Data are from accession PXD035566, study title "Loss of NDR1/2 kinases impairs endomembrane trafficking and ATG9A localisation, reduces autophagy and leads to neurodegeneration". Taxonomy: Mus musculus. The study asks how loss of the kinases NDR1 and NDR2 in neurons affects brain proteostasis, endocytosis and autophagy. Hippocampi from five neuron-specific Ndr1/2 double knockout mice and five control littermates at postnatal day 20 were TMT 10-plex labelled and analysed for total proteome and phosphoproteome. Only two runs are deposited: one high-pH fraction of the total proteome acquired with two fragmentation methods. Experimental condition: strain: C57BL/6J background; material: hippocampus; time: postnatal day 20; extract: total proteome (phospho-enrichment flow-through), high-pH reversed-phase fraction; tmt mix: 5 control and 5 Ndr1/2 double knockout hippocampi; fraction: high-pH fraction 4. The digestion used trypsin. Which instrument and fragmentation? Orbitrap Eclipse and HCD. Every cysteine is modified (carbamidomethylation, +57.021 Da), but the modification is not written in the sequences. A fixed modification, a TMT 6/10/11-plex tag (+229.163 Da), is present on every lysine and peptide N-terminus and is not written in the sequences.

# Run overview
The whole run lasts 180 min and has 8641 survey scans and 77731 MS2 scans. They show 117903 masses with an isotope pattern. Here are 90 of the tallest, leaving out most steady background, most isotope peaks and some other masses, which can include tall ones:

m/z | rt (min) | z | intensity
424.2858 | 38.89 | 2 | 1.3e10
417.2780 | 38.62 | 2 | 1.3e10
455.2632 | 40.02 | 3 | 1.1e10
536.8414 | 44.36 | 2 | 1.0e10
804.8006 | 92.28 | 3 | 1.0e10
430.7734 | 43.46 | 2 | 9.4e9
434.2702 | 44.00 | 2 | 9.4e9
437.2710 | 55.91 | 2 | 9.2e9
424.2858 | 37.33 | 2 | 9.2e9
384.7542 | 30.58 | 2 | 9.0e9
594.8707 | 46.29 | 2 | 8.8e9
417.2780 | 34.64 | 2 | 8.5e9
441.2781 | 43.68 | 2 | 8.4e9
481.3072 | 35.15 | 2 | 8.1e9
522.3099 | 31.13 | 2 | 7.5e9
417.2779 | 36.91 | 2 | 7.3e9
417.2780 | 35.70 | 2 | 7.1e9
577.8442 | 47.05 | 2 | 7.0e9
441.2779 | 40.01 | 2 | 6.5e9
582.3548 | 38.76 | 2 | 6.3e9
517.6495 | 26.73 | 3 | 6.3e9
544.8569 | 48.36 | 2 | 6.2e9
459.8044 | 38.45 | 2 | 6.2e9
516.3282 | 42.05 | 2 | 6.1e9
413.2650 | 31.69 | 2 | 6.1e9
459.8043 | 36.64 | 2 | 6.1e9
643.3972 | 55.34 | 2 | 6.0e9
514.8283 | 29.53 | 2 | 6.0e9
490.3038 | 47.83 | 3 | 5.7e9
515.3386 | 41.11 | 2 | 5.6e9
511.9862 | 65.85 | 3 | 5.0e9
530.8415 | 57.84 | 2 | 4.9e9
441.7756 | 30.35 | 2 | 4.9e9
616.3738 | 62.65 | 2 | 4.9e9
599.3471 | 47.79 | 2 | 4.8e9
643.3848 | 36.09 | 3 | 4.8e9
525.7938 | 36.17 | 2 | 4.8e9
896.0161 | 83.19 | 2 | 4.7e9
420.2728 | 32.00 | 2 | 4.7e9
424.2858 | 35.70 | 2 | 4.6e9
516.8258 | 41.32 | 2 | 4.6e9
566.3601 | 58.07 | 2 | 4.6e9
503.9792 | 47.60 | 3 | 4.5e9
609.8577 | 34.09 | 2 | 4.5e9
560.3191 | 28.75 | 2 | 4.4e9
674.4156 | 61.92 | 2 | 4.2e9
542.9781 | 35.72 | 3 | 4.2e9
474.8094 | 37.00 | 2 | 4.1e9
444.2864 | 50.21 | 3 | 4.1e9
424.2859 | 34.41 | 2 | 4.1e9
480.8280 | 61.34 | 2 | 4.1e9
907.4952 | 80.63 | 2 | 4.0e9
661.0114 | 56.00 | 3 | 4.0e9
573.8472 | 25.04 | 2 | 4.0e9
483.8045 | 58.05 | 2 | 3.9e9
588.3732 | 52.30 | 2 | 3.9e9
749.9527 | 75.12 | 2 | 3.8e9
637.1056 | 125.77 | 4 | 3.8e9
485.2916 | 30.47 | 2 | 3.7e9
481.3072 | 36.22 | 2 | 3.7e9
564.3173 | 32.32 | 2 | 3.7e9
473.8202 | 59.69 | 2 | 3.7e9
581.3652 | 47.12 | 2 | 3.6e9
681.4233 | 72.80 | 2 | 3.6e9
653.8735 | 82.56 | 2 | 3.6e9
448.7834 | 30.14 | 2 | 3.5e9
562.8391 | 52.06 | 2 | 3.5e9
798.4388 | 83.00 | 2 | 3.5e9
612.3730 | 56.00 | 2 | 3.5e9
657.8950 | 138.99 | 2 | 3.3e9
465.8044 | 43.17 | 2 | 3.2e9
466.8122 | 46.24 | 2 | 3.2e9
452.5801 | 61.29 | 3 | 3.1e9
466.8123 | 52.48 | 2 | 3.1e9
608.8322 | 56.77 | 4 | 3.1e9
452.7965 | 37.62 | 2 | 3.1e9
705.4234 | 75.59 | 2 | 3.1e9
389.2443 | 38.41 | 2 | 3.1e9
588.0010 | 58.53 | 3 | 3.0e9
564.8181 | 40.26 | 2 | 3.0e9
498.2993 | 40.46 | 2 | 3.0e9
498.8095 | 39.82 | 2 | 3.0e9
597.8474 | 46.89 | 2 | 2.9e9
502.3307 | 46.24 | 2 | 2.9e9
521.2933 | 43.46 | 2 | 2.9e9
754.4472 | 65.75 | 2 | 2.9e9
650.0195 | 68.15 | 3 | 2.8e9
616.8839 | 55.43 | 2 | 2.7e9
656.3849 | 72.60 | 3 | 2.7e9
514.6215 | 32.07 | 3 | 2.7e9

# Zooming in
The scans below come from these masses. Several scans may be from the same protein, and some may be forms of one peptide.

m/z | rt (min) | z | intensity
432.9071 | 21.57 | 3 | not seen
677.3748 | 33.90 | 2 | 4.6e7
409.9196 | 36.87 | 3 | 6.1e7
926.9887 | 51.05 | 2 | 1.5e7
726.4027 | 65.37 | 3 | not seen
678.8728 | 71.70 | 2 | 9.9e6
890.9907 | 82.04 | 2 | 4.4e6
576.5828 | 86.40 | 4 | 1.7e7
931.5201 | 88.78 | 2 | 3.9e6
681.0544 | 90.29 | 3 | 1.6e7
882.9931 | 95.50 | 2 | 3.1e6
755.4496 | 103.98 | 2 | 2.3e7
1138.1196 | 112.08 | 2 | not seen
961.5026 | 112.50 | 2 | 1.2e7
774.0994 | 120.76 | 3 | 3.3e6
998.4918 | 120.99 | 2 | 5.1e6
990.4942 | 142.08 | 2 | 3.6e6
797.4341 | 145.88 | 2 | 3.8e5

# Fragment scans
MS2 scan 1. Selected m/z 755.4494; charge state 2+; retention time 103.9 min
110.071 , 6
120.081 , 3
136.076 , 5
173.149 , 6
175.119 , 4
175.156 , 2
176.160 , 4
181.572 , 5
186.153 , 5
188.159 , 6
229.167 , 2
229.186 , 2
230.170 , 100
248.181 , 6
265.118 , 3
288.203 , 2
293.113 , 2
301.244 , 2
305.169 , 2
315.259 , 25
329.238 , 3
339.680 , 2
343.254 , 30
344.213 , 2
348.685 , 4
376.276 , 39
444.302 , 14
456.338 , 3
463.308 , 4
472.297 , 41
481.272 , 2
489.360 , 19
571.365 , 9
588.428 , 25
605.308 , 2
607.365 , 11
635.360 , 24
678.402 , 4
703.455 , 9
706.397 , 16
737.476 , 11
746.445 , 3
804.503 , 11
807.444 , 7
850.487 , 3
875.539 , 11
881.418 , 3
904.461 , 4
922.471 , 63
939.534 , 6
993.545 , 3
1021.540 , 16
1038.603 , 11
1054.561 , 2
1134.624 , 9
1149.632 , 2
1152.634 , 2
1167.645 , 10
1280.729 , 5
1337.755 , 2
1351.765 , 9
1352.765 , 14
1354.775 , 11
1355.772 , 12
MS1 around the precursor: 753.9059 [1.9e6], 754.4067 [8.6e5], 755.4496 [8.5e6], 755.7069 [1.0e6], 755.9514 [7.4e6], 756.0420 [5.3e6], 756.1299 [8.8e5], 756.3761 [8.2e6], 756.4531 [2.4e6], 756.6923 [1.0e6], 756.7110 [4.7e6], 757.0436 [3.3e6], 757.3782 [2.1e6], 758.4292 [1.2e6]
Interpretation: LEYATDVLK
ID confidence: 99%
Protein: Plexin-A4 (Plxna4, Q80UG2) (or a close relative)
Ion assignments: 136.08 (Imm-Y); 230.17 (cleaved tag); 265.12 (EY-CO internal); 293.11 (EY internal); 315.26 (a(1)); 343.25 (b(1)); 376.28 (y(1)); 444.30 (a(2)); 472.30 (b(2)); 489.36 (y(2)); 588.43 (y(3)); 607.37 (a(3)); 635.36 (b(3)); 678.40 (a(4)); 703.46 (y(4)); 706.40 (b(4)); 746.45 (parent-H2O++); 804.50 (y(5)); 807.44 (b(5)); 875.54 (y(6)); 904.46 (b(6)-H2O); 922.47 (b(6)); 993.55 (a(7)); 1021.54 (b(7)); 1038.60 (y(7)); 1134.62 (b(8)); 1149.63 (y(8)-H2O); 1167.65 (y(8))

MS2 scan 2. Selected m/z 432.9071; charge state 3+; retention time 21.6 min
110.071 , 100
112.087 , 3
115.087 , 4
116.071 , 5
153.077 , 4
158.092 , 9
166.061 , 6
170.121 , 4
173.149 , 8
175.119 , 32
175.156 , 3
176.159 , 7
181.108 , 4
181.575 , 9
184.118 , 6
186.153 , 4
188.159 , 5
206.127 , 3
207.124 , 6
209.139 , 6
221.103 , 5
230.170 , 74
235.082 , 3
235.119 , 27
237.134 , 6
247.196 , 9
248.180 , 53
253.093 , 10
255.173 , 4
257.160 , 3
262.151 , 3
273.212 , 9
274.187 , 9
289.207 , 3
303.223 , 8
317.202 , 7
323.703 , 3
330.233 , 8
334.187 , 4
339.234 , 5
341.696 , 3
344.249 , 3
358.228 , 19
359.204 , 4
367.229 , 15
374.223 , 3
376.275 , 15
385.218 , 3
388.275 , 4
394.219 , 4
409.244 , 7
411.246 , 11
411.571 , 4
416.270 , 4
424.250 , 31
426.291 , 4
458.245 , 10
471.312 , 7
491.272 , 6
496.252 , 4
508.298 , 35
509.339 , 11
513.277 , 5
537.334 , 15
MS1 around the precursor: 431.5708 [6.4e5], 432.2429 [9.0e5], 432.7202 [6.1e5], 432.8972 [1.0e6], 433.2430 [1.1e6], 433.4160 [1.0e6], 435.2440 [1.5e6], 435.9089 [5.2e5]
Interpretation: HGIHDPHVR
ID confidence: 99%
Protein: Plexin-A4 (Plxna4, Q80UG2)
Ion assignments: 110.07 (Imm-H); 112.09 (Imm-R-NH3); 158.09 (y(1)-NH3); 175.12 (y(1)); 184.12 (b(1)++); 206.13 (y(3)++); 207.12 (PH-CO internal); 209.14 (HV-CO internal); 230.17 (cleaved tag); 235.12 (PH internal); 237.13 (HV internal); 253.09 (HD internal); 257.16 (y(2)-NH3); 274.19 (y(2)); 334.19 (PHV internal); 339.23 (a(1)); 367.23 (b(1)); 394.22 (y(3)-NH3); 411.25 (y(3)); 424.25 (b(2)); 491.27 (y(4)-NH3); 508.30 (y(4)); 509.34 (a(3)); 537.33 (b(3))

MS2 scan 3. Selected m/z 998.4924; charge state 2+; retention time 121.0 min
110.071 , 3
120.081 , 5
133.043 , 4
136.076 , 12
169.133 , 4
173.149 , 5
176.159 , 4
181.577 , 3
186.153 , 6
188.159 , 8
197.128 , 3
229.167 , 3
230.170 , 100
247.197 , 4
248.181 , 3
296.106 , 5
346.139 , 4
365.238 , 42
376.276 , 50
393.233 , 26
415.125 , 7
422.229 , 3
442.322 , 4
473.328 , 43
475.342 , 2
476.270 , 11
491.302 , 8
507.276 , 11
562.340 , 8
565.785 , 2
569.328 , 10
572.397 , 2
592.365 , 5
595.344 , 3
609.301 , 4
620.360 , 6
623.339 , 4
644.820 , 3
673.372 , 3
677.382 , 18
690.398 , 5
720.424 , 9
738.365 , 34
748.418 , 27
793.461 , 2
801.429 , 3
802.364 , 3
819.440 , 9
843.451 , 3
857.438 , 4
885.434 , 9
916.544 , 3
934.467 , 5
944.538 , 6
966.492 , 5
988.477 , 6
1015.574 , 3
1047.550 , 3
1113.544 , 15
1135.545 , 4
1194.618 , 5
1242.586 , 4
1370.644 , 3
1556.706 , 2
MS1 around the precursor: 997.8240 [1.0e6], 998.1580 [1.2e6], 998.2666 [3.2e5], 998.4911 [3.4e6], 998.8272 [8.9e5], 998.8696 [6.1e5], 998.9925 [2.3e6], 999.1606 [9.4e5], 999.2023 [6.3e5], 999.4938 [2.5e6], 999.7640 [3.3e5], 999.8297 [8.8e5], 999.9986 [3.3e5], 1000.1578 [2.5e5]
Interpretation: YM[Oxidation]FDFLDEQADK
ID confidence: 99%
Protein: Plexin-A4 (Plxna4, Q80UG2) (or a close relative)
Ion assignments: 120.08 (Imm-F); 136.08 (Imm-Y); 230.17 (cleaved tag); 365.24 (a(1)); 376.28 (y(1)); 393.23 (b(1)); 476.27 (b(2)-CH4SO); 491.30 (y(2)); 562.34 (y(3)); 623.34 (b(3)-CH4SO); 673.37 (y(4)-NH3); 690.40 (y(4)); 738.37 (b(4)-CH4SO); 801.43 (y(5)-H2O); 802.36 (b(4)); 819.44 (y(5)); 885.43 (b(5)-CH4SO); 934.47 (y(6)); 966.49 (parent-CH4SO++); 1047.55 (y(7)); 1113.54 (b(7)-CH4SO); 1194.62 (y(8)); 1242.59 (b(8)-CH4SO); 1370.64 (b(9)-CH4SO); 1556.71 (b(11)-CH4SO)

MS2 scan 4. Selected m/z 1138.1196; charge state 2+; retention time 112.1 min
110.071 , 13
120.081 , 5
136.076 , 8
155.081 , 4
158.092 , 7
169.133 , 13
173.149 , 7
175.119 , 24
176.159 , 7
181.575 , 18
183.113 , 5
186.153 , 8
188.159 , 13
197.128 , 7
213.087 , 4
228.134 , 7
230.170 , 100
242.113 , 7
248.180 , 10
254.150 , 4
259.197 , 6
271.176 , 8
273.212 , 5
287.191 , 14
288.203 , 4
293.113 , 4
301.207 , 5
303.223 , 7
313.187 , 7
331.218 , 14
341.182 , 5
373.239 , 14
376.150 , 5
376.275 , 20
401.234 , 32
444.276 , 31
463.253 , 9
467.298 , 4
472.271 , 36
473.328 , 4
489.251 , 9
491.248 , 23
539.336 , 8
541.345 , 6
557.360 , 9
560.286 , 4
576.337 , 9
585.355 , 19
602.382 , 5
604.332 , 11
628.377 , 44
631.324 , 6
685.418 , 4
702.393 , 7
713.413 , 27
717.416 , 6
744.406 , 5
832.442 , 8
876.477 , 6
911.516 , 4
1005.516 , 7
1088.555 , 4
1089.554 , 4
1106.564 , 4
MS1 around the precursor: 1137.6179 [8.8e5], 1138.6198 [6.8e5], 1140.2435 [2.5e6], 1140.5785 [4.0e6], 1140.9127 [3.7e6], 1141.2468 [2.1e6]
Interpretation: GNALQYETVQVVDSGPVLR at M+1
ID confidence: 99%
Protein: Plexin-A4 (Plxna4, Q80UG2)
Ion assignments: 136.08 (Imm-Y); 155.08 (GP internal); 158.09 (y(1)-NH3); 169.13 (PV-CO internal); 175.12 (y(1)); 197.13 (PV internal); 228.13 (VQ internal); 230.17 (cleaved tag); 242.11 (SGP internal); 254.15 (GPV internal); 259.20 (a(1)); 271.18 (y(2)-NH3); 287.19 (b(1)); 288.20 (y(2)); 293.11 (YE internal); 313.19 (ALQ internal); 341.18 (SGPV internal); 373.24 (a(2)); 401.23 (b(2)); 444.28 (a(3)); 467.30 (y(4)-NH3); 472.27 (b(3)); 541.35 (y(5)); 557.36 (a(4)); 585.36 (b(4)); 628.38 (y(6)); 685.42 (a(5)); 713.41 (b(5)); 876.48 (b(6)); 1005.52 (b(7)); 1088.56 (b(8)-H2O); 1089.55 (b(8)-H2O M+1); 1106.56 (b(8))

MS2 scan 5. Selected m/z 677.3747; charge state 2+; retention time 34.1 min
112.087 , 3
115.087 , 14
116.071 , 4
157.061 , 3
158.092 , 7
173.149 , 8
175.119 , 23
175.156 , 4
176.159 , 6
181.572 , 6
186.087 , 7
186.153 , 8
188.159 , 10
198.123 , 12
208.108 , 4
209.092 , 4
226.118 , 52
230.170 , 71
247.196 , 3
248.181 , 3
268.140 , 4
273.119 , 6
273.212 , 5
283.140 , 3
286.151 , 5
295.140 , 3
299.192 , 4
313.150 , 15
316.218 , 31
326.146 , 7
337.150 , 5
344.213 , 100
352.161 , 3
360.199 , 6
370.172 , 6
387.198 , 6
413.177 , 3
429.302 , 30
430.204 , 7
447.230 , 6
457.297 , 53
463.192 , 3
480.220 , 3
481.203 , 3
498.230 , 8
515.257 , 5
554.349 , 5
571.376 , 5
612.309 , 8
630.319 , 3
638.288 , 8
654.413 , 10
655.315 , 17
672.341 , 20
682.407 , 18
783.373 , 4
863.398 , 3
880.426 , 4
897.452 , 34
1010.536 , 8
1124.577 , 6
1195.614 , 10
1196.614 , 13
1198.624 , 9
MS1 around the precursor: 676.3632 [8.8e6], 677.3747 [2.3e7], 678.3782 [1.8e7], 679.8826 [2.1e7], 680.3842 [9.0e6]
Interpretation: NLPQPQSGQR
ID confidence: 99%
Protein: Plexin-A4 (Plxna4, Q80UG2) (or a close relative)
Ion assignments: 112.09 (Imm-R-NH3); 158.09 (y(1)-NH3); 175.12 (y(1)); 186.09 (GQ internal); 198.12 (PQ-CO internal); 226.12 (PQ internal); 230.17 (cleaved tag); 273.12 (QSG internal); 286.15 (y(2)-NH3); 295.14 (PQS-H2O internal); 313.15 (PQS internal); 316.22 (a(1)); 344.21 (b(1)); 360.20 (y(3)); 370.17 (PQSG internal); 429.30 (a(2)); 430.20 (y(4)-NH3); 447.23 (y(4)); 457.30 (b(2)); 498.23 (PQSGQ internal); 554.35 (b(3)); 654.41 (a(4)); 655.32 (y(6)-NH3); 672.34 (y(6)); 682.41 (b(4)); 783.37 (y(7)-NH3); 880.43 (y(8)-NH3); 897.45 (y(8)); 1010.54 (y(9))

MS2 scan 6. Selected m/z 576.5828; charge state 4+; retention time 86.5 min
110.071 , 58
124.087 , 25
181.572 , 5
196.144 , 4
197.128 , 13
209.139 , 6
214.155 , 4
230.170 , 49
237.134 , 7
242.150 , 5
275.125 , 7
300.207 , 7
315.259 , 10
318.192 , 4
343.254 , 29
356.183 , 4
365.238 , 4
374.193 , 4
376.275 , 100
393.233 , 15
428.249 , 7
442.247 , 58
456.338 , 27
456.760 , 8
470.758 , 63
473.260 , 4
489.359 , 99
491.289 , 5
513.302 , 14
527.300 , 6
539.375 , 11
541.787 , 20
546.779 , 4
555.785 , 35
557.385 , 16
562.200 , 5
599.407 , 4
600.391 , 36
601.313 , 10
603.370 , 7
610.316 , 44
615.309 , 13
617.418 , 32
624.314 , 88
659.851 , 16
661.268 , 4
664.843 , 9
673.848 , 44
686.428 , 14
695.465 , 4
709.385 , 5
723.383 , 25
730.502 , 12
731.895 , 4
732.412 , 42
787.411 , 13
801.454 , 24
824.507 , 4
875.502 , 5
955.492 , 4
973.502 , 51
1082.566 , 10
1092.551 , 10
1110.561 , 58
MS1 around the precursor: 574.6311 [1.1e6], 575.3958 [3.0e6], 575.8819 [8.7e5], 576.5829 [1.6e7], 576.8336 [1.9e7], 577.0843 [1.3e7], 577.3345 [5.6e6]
Interpretation: IITEN[Deamidated]GDHHVVQLQLK
ID confidence: 99%
Protein: Plexin-A4 (Plxna4, Q80UG2)
Ion assignments: 110.07 (Imm-H); 209.14 (HV-CO internal); 214.16 (QL-CO internal); 230.17 (cleaved tag); 237.13 (HV internal); 242.15 (QL internal); 275.13 (HH internal); 315.26 (a(1)); 343.25 (b(1)); 374.19 (HHV internal); 376.28 (y(1)); 456.34 (b(2)); 473.26 (HHVV internal); 489.36 (y(2)); 539.38 (b(3)-H2O); 546.78 (b(8)-H2O++); 555.79 (b(8)++); 557.39 (b(3)); 599.41 (y(3)-H2O); 600.39 (y(3)-NH3); 615.31 (b(9)-H2O++); 617.42 (y(3)); 624.31 (b(9)++); 664.84 (b(10)-H2O++); 673.85 (b(10)++); 686.43 (b(4)); 723.38 (b(11)++); 730.50 (y(4)); 787.41 (b(12)++); 801.45 (b(5)); 955.49 (b(7)-H2O); 973.50 (b(7)); 1082.57 (a(8)); 1092.55 (b(8)-H2O); 1110.56 (b(8))

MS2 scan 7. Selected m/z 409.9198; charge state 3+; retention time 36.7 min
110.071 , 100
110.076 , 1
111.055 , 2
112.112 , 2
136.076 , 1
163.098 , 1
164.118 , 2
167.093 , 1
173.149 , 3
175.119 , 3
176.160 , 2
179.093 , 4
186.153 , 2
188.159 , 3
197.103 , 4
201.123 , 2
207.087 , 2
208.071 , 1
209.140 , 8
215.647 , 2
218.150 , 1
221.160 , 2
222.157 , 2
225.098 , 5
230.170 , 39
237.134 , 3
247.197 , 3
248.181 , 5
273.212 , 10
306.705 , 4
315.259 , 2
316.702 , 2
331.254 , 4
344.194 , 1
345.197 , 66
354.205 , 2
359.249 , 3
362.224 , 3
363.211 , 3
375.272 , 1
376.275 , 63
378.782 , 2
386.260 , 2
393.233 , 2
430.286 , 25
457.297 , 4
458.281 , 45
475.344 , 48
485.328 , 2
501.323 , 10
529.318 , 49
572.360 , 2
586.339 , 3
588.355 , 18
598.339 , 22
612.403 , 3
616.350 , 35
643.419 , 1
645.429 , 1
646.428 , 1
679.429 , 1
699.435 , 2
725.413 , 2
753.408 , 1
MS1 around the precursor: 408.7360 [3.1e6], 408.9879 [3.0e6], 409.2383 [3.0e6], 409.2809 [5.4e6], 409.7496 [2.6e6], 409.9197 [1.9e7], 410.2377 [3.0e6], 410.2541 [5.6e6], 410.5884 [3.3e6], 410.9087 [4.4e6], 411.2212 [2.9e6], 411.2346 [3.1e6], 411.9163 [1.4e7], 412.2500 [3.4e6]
Interpretation: DIASHVK
ID confidence: 99%
Protein: Plexin-A4 (Plxna4, Q80UG2)
Ion assignments: 110.07 (Imm-H); 197.10 (SH-CO internal); 207.09 (SH-H2O internal); 209.14 (HV-CO internal); 225.10 (SH internal); 230.17 (cleaved tag); 237.13 (HV internal); 306.71 (y(3)++); 345.20 (b(1)); 359.25 (y(1)-NH3); 376.28 (y(1)); 430.29 (a(2)); 458.28 (b(2)); 475.34 (y(2)); 501.32 (a(3)); 529.32 (b(3)); 588.36 (a(4)); 598.34 (b(4)-H2O); 612.40 (y(3)); 616.35 (b(4)); 699.44 (y(4)); 725.41 (a(5)); 753.41 (b(5))

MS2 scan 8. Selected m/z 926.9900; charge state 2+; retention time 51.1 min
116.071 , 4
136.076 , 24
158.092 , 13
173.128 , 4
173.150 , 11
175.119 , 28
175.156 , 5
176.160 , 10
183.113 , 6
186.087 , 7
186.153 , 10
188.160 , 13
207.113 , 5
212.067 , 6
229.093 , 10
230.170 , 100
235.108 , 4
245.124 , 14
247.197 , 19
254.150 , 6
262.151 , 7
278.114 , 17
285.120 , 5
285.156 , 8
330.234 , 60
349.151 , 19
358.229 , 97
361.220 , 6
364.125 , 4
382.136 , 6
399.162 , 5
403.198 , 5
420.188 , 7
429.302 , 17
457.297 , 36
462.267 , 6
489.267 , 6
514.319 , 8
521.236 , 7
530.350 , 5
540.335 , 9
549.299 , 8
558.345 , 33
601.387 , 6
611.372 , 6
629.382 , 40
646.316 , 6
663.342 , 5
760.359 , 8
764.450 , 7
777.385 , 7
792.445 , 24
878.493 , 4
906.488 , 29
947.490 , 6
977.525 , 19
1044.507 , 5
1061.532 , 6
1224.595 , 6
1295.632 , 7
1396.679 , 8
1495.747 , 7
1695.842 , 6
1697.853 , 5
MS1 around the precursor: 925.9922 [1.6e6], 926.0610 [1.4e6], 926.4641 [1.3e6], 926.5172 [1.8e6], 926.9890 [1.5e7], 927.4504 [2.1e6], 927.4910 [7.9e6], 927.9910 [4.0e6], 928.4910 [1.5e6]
Interpretation: QVTAYNAVNNSTVSR
ID confidence: 99%
Protein: Plexin-A4 (Plxna4, Q80UG2)
Ion assignments: 136.08 (Imm-Y); 158.09 (y(1)-NH3); 175.12 (y(1)); 186.09 (NA internal); 207.11 (AY-CO internal); 229.09 (NN internal); 230.17 (cleaved tag); 235.11 (AY internal); 245.12 (y(2)-NH3); 262.15 (y(2)); 278.11 (YN internal); 285.16 (NAV internal); 330.23 (a(1)); 349.15 (AYN internal); 358.23 (b(1)); 361.22 (y(3)); 420.19 (AYNA internal); 429.30 (a(2)); 457.30 (b(2)); 462.27 (y(4)); 530.35 (a(3)); 540.34 (b(3)-H2O); 549.30 (y(5)); 558.35 (b(3)); 601.39 (a(4)); 611.37 (b(4)-H2O); 629.38 (b(4)); 646.32 (y(6)-NH3); 663.34 (y(6)); 760.36 (y(7)-NH3); 764.45 (a(5)); 777.39 (y(7)); 792.45 (b(5)); 878.49 (a(6)); 906.49 (b(6)); 947.49 (y(9)); 977.53 (b(7)); 1044.51 (y(10)-NH3); 1061.53 (y(10)); 1224.60 (y(11)); 1295.63 (y(12)); 1396.68 (y(13)); 1495.75 (y(14))

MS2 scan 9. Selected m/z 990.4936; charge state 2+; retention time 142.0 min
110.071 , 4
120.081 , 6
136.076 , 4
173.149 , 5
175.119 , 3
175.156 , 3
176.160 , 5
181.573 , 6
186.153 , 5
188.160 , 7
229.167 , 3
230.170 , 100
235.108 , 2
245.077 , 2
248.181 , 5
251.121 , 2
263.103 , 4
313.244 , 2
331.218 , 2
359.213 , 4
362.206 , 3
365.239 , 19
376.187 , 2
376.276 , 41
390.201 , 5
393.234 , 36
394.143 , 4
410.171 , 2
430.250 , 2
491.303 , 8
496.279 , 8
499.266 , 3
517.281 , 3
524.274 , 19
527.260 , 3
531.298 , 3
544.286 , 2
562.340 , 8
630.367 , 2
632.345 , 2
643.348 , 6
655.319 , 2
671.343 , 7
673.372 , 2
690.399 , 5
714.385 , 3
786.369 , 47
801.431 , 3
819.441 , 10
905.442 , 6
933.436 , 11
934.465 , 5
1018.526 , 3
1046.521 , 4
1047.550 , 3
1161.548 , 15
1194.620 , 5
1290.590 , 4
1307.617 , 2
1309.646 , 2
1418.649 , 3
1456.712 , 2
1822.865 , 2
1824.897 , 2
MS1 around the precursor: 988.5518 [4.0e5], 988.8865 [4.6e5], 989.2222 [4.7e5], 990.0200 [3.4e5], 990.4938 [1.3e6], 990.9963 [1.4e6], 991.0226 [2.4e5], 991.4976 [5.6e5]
Relative to scan 3, this peptide measures about 16.00 Da lighter. The peaks in common include scan 3's y(1), y(2), y(3), y(4), y(5), y(6), y(7) and y(8). Shifted by that mass: that scan's b(4) to 786.37.
Interpretation: YMFDFLDEQADK
ID confidence: 99%
Protein: Plexin-A4 (Plxna4, Q80UG2) (or a close relative)
Ion assignments: 120.08 (Imm-F); 136.08 (Imm-Y); 230.17 (cleaved tag); 235.11 (FD-CO internal); 245.08 (DE internal); 263.10 (FD internal); 365.24 (a(1)); 376.19 (DFL internal); 376.28 (y(1)); 393.23 (b(1)); 394.14 (MFD internal); 410.17 (FDF internal); 491.30 (y(2)); 496.28 (a(2)); 524.27 (b(2)); 562.34 (y(3)); 643.35 (a(3)); 671.34 (b(3)); 673.37 (y(4)-NH3); 690.40 (y(4)); 786.37 (b(4)); 801.43 (y(5)-H2O); 819.44 (y(5)); 905.44 (a(5)); 933.44 (b(5)); 934.47 (y(6)); 1018.53 (a(6)); 1046.52 (b(6)); 1047.55 (y(7)); 1161.55 (b(7)); 1194.62 (y(8)); 1290.59 (b(8)); 1309.65 (y(9)); 1418.65 (b(9)); 1456.71 (y(10))

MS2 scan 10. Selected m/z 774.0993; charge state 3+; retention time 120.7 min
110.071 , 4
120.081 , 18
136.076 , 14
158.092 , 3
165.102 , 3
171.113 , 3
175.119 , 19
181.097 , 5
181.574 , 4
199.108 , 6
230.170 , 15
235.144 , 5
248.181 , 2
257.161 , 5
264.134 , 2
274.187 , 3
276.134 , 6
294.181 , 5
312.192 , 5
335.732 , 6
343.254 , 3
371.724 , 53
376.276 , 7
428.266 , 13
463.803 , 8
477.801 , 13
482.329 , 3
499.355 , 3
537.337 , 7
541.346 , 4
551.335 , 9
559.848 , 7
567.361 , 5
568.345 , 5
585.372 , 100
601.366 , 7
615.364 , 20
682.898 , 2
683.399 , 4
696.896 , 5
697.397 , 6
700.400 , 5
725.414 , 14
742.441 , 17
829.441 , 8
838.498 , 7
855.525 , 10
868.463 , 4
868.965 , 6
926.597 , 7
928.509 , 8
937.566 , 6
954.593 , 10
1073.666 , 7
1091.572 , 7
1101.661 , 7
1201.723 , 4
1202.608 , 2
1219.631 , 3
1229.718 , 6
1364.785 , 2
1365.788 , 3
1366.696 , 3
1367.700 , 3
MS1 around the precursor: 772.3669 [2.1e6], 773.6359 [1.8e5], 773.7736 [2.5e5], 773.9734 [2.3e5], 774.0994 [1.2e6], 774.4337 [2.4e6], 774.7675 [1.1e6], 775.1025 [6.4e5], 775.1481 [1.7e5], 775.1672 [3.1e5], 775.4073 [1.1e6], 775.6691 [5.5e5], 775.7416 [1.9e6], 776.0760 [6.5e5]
Interpretation: IRQDLVFQYVEDPTIVR
ID confidence: 99%
Protein: Plexin-A4 (Plxna4, Q80UG2)
Ion assignments: 120.08 (Imm-F); 136.08 (Imm-Y); 158.09 (y(1)-NH3); 171.11 (PT-CO internal); 175.12 (y(1)); 181.10 (PT-H2O internal); 199.11 (PT internal); 230.17 (cleaved tag); 257.16 (y(2)-NH3); 274.19 (y(2)); 276.13 (FQ internal); 294.18 (PTI-H2O internal); 312.19 (PTI internal); 343.25 (b(1)); 371.72 (b(4)++); 428.27 (b(5)++); 477.80 (b(6)++); 482.33 (b(2)-NH3); 499.36 (b(2)); 551.34 (b(7)++); 567.36 (y(5)-H2O); 568.35 (y(5)-NH3); 585.37 (y(5)); 615.36 (b(8)++); 696.90 (b(9)++); 697.40 (b(9)++ M+1); 700.40 (y(6)); 725.41 (b(4)-NH3); 742.44 (b(4)); 829.44 (y(7)); 838.50 (b(5)-NH3); 855.53 (b(5)); 868.46 (b(12)++); 868.97 (b(12)++ M+1); 926.60 (a(6)); 928.51 (y(8)); 937.57 (b(6)-NH3); 954.59 (b(6)); 1073.67 (a(7)); 1091.57 (y(9)); 1101.66 (b(7)); 1201.72 (a(8)); 1202.61 (y(10)-NH3); 1219.63 (y(10)); 1229.72 (b(8)); 1366.70 (y(11)); 1367.70 (y(11) M+1)

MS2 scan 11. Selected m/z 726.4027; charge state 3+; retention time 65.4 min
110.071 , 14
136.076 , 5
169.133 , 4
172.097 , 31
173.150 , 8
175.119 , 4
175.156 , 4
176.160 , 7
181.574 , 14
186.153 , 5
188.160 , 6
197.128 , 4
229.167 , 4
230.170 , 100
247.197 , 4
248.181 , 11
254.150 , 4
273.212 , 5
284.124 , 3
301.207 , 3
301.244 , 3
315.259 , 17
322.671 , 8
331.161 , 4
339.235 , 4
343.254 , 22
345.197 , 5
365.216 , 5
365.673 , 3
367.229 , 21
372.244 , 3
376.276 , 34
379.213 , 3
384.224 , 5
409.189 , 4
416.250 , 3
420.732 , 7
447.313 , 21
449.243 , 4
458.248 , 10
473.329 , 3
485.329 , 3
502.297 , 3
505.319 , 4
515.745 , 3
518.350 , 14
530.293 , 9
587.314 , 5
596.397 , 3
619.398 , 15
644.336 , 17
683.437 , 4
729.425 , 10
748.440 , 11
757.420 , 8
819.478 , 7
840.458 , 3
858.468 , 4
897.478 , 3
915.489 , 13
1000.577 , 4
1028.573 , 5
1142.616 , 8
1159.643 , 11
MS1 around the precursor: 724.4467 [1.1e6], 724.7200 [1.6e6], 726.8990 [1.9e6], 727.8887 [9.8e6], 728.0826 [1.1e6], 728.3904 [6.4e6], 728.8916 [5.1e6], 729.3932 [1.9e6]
Interpretation: DLEVPGYRQ[Deamidated]ERVEK
ID confidence: 85%
Protein: Plexin-A4 (Plxna4, Q80UG2)
Ion assignments: 136.08 (Imm-Y); 230.17 (cleaved tag); 345.20 (b(1)); 376.28 (y(1)); 505.32 (y(2)); 587.31 (b(3)); 840.46 (b(6)); 1000.58 (y(6)-H2O); 1142.62 (b(8)-NH3); 1159.64 (b(8))

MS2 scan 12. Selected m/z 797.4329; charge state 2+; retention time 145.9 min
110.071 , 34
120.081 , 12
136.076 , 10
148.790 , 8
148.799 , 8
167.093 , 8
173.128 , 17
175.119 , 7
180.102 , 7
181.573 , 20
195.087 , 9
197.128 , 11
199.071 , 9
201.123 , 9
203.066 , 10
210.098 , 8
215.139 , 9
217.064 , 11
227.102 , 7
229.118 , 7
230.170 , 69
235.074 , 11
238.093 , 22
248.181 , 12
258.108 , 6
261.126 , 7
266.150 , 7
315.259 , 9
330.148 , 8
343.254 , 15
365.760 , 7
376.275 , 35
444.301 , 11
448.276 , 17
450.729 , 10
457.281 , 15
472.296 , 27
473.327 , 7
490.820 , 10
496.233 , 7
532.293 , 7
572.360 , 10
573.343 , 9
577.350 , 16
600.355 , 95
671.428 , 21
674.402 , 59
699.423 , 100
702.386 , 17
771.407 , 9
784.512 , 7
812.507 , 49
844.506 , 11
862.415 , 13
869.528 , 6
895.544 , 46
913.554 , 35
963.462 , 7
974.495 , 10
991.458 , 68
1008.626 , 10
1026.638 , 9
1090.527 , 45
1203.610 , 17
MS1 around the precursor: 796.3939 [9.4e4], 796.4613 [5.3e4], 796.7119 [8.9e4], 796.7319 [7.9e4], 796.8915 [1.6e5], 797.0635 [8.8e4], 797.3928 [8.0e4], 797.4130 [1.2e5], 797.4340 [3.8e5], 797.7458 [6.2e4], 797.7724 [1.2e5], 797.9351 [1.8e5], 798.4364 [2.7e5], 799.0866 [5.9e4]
Interpretation: LEQVITLM[Oxidation]SLDS
ID confidence: 99%
Protein: Plexin-A4 (Plxna4, Q80UG2)
Ion assignments: 203.07 (y(2)-H2O); 230.17 (cleaved tag); 315.26 (a(1)); 343.25 (b(1)); 444.30 (a(2)); 472.30 (b(2)); 572.36 (a(3)); 600.36 (b(3)); 671.43 (a(4)); 699.42 (b(4)); 784.51 (a(5)); 812.51 (b(5)); 895.54 (b(6)-H2O); 913.55 (b(6)); 1008.63 (b(7)-H2O); 1026.64 (b(7))

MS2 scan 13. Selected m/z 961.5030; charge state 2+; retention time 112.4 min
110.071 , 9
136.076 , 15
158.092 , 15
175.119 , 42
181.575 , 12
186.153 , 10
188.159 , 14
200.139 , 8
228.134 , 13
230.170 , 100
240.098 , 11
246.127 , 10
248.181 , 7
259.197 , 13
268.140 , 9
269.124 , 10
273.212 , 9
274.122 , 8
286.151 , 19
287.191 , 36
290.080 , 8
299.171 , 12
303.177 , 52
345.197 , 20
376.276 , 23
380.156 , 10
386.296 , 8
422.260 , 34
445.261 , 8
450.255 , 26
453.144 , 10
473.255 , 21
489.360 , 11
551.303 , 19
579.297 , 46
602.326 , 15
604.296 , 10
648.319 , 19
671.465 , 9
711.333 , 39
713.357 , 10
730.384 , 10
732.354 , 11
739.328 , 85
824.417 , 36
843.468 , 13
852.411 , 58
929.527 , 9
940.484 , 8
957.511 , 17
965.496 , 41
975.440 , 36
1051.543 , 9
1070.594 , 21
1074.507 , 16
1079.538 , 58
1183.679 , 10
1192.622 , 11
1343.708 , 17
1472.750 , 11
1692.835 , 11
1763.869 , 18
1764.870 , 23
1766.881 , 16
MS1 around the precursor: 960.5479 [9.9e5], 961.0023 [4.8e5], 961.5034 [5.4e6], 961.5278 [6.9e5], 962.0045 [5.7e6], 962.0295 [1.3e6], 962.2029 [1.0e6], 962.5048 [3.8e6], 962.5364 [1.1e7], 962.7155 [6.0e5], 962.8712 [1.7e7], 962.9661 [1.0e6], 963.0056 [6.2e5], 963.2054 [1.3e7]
Interpretation: GYECILNIQGIEQR
ID confidence: 99%
Protein: Plexin-A4 (Plxna4, Q80UG2)
Ion assignments: 136.08 (Imm-Y); 158.09 (y(1)-NH3); 175.12 (y(1)); 200.14 (LN-CO internal); 228.13 (LN internal); 230.17 (cleaved tag); 246.13 (CI-CO internal); 259.20 (a(1)); 274.12 (CI internal); 286.15 (y(2)-NH3); 287.19 (b(1)); 290.08 (EC internal); 299.17 (IQG internal); 303.18 (y(2)); 422.26 (a(2)); 450.26 (b(2)); 453.14 (YEC internal); 551.30 (a(3)); 579.30 (b(3)); 602.33 (y(5)); 711.33 (a(4)); 713.36 (y(6)-NH3); 730.38 (y(6)); 739.33 (b(4)); 824.42 (a(5)); 843.47 (y(7)); 852.41 (b(5)); 940.48 (y(8)-NH3); 957.51 (y(8)); 965.50 (b(6)); 1051.54 (a(7)); 1070.59 (y(9)); 1079.54 (b(7)); 1183.68 (y(10)); 1192.62 (b(8)); 1343.71 (y(11)); 1472.75 (y(12))

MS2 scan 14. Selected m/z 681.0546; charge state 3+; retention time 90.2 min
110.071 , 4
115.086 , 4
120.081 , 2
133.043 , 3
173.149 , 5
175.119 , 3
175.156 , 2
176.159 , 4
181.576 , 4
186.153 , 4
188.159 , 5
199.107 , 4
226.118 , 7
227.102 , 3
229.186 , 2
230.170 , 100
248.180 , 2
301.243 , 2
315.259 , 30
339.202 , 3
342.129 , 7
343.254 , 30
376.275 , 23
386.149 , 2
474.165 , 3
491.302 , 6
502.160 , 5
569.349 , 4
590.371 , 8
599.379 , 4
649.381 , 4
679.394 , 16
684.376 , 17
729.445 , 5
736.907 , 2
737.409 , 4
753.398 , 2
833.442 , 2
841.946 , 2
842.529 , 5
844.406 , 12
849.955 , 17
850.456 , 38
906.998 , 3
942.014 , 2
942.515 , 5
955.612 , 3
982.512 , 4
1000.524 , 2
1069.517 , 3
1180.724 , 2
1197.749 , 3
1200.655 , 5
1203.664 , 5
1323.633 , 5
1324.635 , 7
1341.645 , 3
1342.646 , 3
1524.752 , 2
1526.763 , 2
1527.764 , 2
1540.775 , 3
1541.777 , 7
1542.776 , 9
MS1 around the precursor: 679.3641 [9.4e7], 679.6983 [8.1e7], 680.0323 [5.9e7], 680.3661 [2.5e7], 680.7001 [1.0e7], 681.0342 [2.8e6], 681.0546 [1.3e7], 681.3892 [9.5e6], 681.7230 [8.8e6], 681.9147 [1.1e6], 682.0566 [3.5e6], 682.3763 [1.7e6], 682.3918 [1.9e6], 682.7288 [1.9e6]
Interpretation: LPEDCPQLLRVDK
ID confidence: 99%
Protein: Plexin-A4 (Plxna4, Q80UG2)
Ion assignments: 133.04 (Imm-C(cam)); 230.17 (cleaved tag); 315.26 (a(1)); 339.20 (PQL internal); 342.13 (PED internal); 343.25 (b(1)); 376.28 (y(1)); 386.15 (CPQ internal); 491.30 (y(2)); 502.16 (PEDC internal); 569.35 (b(3)); 590.37 (y(3)); 599.38 (y(8)++); 679.39 (y(9)++); 684.38 (b(4)); 729.45 (y(4)-NH3); 736.91 (y(10)++); 737.41 (y(10)++ M+1); 833.44 (b(12)++); 842.53 (y(5)-NH3); 844.41 (b(5)); 849.96 (y(12)++); 955.61 (y(6)-NH3); 1069.52 (b(7)); 1180.72 (y(8)-NH3); 1197.75 (y(8))

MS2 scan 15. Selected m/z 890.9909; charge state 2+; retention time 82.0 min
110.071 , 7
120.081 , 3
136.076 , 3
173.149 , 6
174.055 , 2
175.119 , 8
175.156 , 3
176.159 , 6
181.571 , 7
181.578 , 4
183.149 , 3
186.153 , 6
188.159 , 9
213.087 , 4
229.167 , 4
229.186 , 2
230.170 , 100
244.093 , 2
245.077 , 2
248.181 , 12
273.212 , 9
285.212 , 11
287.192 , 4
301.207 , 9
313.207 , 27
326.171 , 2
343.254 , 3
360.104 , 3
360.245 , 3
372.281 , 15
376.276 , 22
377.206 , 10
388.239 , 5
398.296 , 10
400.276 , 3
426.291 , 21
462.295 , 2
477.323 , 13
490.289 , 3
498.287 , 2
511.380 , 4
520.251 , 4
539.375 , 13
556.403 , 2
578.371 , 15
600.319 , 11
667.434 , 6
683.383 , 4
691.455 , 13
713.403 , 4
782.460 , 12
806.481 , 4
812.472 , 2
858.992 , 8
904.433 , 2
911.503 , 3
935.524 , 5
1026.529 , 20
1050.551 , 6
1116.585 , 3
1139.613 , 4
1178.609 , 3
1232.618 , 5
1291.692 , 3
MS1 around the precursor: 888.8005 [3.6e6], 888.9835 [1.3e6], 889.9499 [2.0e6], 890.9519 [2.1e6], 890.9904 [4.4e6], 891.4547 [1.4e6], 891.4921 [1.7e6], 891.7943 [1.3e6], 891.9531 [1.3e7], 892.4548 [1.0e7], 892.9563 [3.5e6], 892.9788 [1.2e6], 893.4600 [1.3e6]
Interpretation: M[Oxidation]ILQDEDITTK
ID confidence: 99%
Protein: Plexin-A4 (Plxna4, Q80UG2)
Ion assignments: 230.17 (cleaved tag); 376.28 (y(1)); 377.21 (b(1)); 426.29 (b(2)-CH4SO); 462.30 (a(2)); 477.32 (y(2)); 490.29 (b(2)); 539.38 (b(3)-CH4SO); 578.37 (y(3)); 667.43 (b(4)-CH4SO); 691.46 (y(4)); 782.46 (b(5)-CH4SO); 806.48 (y(5)); 858.99 (parent-CH4SO++); 911.50 (b(6)-CH4SO); 935.52 (y(6)); 1026.53 (b(7)-CH4SO); 1050.55 (y(7)); 1139.61 (b(8)-CH4SO); 1178.61 (y(8)); 1291.69 (y(9))

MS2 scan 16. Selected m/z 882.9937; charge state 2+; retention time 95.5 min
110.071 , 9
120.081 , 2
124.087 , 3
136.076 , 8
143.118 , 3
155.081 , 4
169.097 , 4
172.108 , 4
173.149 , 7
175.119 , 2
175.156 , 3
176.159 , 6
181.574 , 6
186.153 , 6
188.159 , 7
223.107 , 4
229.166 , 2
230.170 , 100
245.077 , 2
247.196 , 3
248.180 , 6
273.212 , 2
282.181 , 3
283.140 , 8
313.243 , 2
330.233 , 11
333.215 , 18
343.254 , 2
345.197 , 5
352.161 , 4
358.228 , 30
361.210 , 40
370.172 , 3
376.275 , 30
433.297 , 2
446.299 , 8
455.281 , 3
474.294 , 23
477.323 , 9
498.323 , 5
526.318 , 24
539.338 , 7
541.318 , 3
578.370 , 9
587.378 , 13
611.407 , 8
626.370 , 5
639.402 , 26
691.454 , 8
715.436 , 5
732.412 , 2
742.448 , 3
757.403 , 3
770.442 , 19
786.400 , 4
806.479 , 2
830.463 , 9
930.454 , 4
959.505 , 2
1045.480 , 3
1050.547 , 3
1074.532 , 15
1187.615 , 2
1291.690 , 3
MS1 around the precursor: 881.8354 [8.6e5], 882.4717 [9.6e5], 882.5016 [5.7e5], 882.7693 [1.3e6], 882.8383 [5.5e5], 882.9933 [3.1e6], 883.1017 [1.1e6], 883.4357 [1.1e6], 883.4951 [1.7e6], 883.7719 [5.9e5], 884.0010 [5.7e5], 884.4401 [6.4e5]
Relative to scan 15, the neutral mass is about 15.99 Da lighter. Recurring here: scan 15's y(1), y(2), y(3), y(4), y(5), y(7) and y(9). Moved by the same mass: scan 15's b(1) to 361.21, b(2) to 474.29.
Interpretation: MILQDEDITTK
ID confidence: 99%
Protein: Plexin-A4 (Plxna4, Q80UG2)
Ion assignments: 230.17 (cleaved tag); 333.22 (a(1)); 361.21 (b(1)); 376.28 (y(1)); 446.30 (a(2)); 474.29 (b(2)); 477.32 (y(2)); 578.37 (y(3)); 587.38 (b(3)); 691.45 (y(4)); 715.44 (b(4)); 806.48 (y(5)); 830.46 (b(5)); 959.51 (b(6)); 1050.55 (y(7)); 1074.53 (b(7)); 1187.62 (b(8)); 1291.69 (y(9))

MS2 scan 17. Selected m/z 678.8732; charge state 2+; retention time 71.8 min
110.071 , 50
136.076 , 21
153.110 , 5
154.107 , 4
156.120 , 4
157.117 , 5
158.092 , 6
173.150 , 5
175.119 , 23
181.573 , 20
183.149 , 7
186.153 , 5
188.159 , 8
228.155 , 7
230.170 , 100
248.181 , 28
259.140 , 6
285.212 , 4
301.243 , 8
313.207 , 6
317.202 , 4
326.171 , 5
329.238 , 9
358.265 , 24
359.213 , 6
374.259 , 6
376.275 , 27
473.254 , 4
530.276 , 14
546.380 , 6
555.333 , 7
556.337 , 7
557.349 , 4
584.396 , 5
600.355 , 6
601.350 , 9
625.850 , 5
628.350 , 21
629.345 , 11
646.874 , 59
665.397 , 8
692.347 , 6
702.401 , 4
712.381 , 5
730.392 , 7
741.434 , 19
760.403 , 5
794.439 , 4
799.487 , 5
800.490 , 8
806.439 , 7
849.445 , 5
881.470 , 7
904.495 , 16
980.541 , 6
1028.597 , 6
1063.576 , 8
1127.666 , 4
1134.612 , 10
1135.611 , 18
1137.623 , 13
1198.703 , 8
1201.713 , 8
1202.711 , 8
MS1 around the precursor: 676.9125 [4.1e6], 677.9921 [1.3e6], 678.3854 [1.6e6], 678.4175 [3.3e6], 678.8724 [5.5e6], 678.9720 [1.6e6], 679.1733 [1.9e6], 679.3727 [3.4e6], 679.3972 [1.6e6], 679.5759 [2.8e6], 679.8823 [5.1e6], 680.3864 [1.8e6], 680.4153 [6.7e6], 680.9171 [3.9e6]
Interpretation: M[Oxidation]VSEIYLTR
ID confidence: 90%
Protein: Plexin-A4 (Plxna4, Q80UG2) (or a close relative)
Ion assignments: 136.08 (Imm-Y); 158.09 (y(1)-NH3); 175.12 (y(1)); 230.17 (cleaved tag); 259.14 (y(2)-NH3); 628.35 (b(4)-CH4SO); 646.87 (parent-CH4SO++); 665.40 (y(5)); 692.35 (b(4)); 741.43 (b(5)-CH4SO); 794.44 (y(6)); 881.47 (y(7)); 904.50 (b(6)-CH4SO); 980.54 (y(8)); 1063.58 (b(7)-H2O)

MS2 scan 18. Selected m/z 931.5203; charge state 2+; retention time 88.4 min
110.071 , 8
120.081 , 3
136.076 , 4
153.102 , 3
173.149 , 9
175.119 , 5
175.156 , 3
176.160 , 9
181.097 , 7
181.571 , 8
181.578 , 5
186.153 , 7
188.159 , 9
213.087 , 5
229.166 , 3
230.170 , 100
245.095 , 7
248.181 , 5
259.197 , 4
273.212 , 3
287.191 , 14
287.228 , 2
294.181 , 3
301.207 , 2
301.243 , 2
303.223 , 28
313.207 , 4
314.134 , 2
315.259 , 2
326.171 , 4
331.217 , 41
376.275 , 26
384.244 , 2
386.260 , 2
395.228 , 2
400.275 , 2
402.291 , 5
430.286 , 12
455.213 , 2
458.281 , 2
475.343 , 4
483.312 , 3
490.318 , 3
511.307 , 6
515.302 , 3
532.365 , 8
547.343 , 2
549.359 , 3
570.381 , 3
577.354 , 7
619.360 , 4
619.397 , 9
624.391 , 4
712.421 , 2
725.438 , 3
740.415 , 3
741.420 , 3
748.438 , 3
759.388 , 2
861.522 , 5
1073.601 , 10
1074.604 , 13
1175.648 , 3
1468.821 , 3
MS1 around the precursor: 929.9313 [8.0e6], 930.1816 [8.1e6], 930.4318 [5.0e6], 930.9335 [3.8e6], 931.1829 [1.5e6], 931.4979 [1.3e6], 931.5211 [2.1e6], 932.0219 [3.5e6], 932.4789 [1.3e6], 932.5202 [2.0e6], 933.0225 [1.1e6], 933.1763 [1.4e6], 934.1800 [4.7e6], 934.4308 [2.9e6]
Interpretation: TPM[Oxidation]ITPDLESGVK
ID confidence: 99%
Protein: Plexin-A4 (Plxna4, Q80UG2)
Ion assignments: 230.17 (cleaved tag); 303.22 (a(1)); 314.13 (TPD internal); 326.17 (PDL internal); 331.22 (b(1)); 376.28 (y(1)); 400.28 (a(2)); 455.21 (PDLE internal); 475.34 (y(2)); 511.31 (b(3)-CH4SO); 532.37 (y(3)); 619.40 (y(4)); 624.39 (b(4)-CH4SO); 725.44 (b(5)-CH4SO); 748.44 (y(5)); 861.52 (y(6)); 1073.60 (y(8)); 1074.60 (y(8) M+1)

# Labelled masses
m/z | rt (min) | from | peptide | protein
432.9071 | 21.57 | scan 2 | HGIHDPHVR | Plxna4
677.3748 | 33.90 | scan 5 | NLPQPQSGQR | Plxna4 (or a close relative)
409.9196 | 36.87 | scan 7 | DIASHVK | Plxna4
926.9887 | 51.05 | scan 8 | QVTAYNAVNNSTVSR | Plxna4
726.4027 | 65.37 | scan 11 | DLEVPGYRQ[Deamidated]ERVEK | Plxna4
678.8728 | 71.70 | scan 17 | M[Oxidation]VSEIYLTR | Plxna4 (or a close relative)
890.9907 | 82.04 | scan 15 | M[Oxidation]ILQDEDITTK | Plxna4
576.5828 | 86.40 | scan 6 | IITEN[Deamidated]GDHHVVQLQLK | Plxna4
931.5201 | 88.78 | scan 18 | TPM[Oxidation]ITPDLESGVK | Plxna4
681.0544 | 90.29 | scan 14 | LPEDCPQLLRVDK | Plxna4
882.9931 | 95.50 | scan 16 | MILQDEDITTK | Plxna4
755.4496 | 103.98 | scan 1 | LEYATDVLK | Plxna4 (or a close relative)
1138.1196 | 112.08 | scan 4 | GNALQYETVQVVDSGPVLR at M+1 | Plxna4
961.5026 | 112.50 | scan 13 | GYECILNIQGIEQR | Plxna4
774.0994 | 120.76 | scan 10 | IRQDLVFQYVEDPTIVR | Plxna4
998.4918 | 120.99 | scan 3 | YM[Oxidation]FDFLDEQADK | Plxna4 (or a close relative)
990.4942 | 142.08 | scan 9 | YMFDFLDEQADK | Plxna4 (or a close relative)
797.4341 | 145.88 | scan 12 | LEQVITLM[Oxidation]SLDS | Plxna4

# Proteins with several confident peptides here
- Scans 1, 2, 3, 4, 5, 6, 7, 8, 9, 10, 11, 12, 13, 14, 15, 16, 17 and 18: 16 peptides of Plexin-A4 (Plxna4, Q80UG2). These scans cover residues 464-482, 622-637, 696-708, 725-748, 888-894, 1027-1043, 1336-1349, 1397-1405, 1562-1572, 1600-1614, 1637-1649, 1671-1679, 1714-1734 and 1882-1893 of its 1893 residues. 4 of the peptides could also come from a close relative.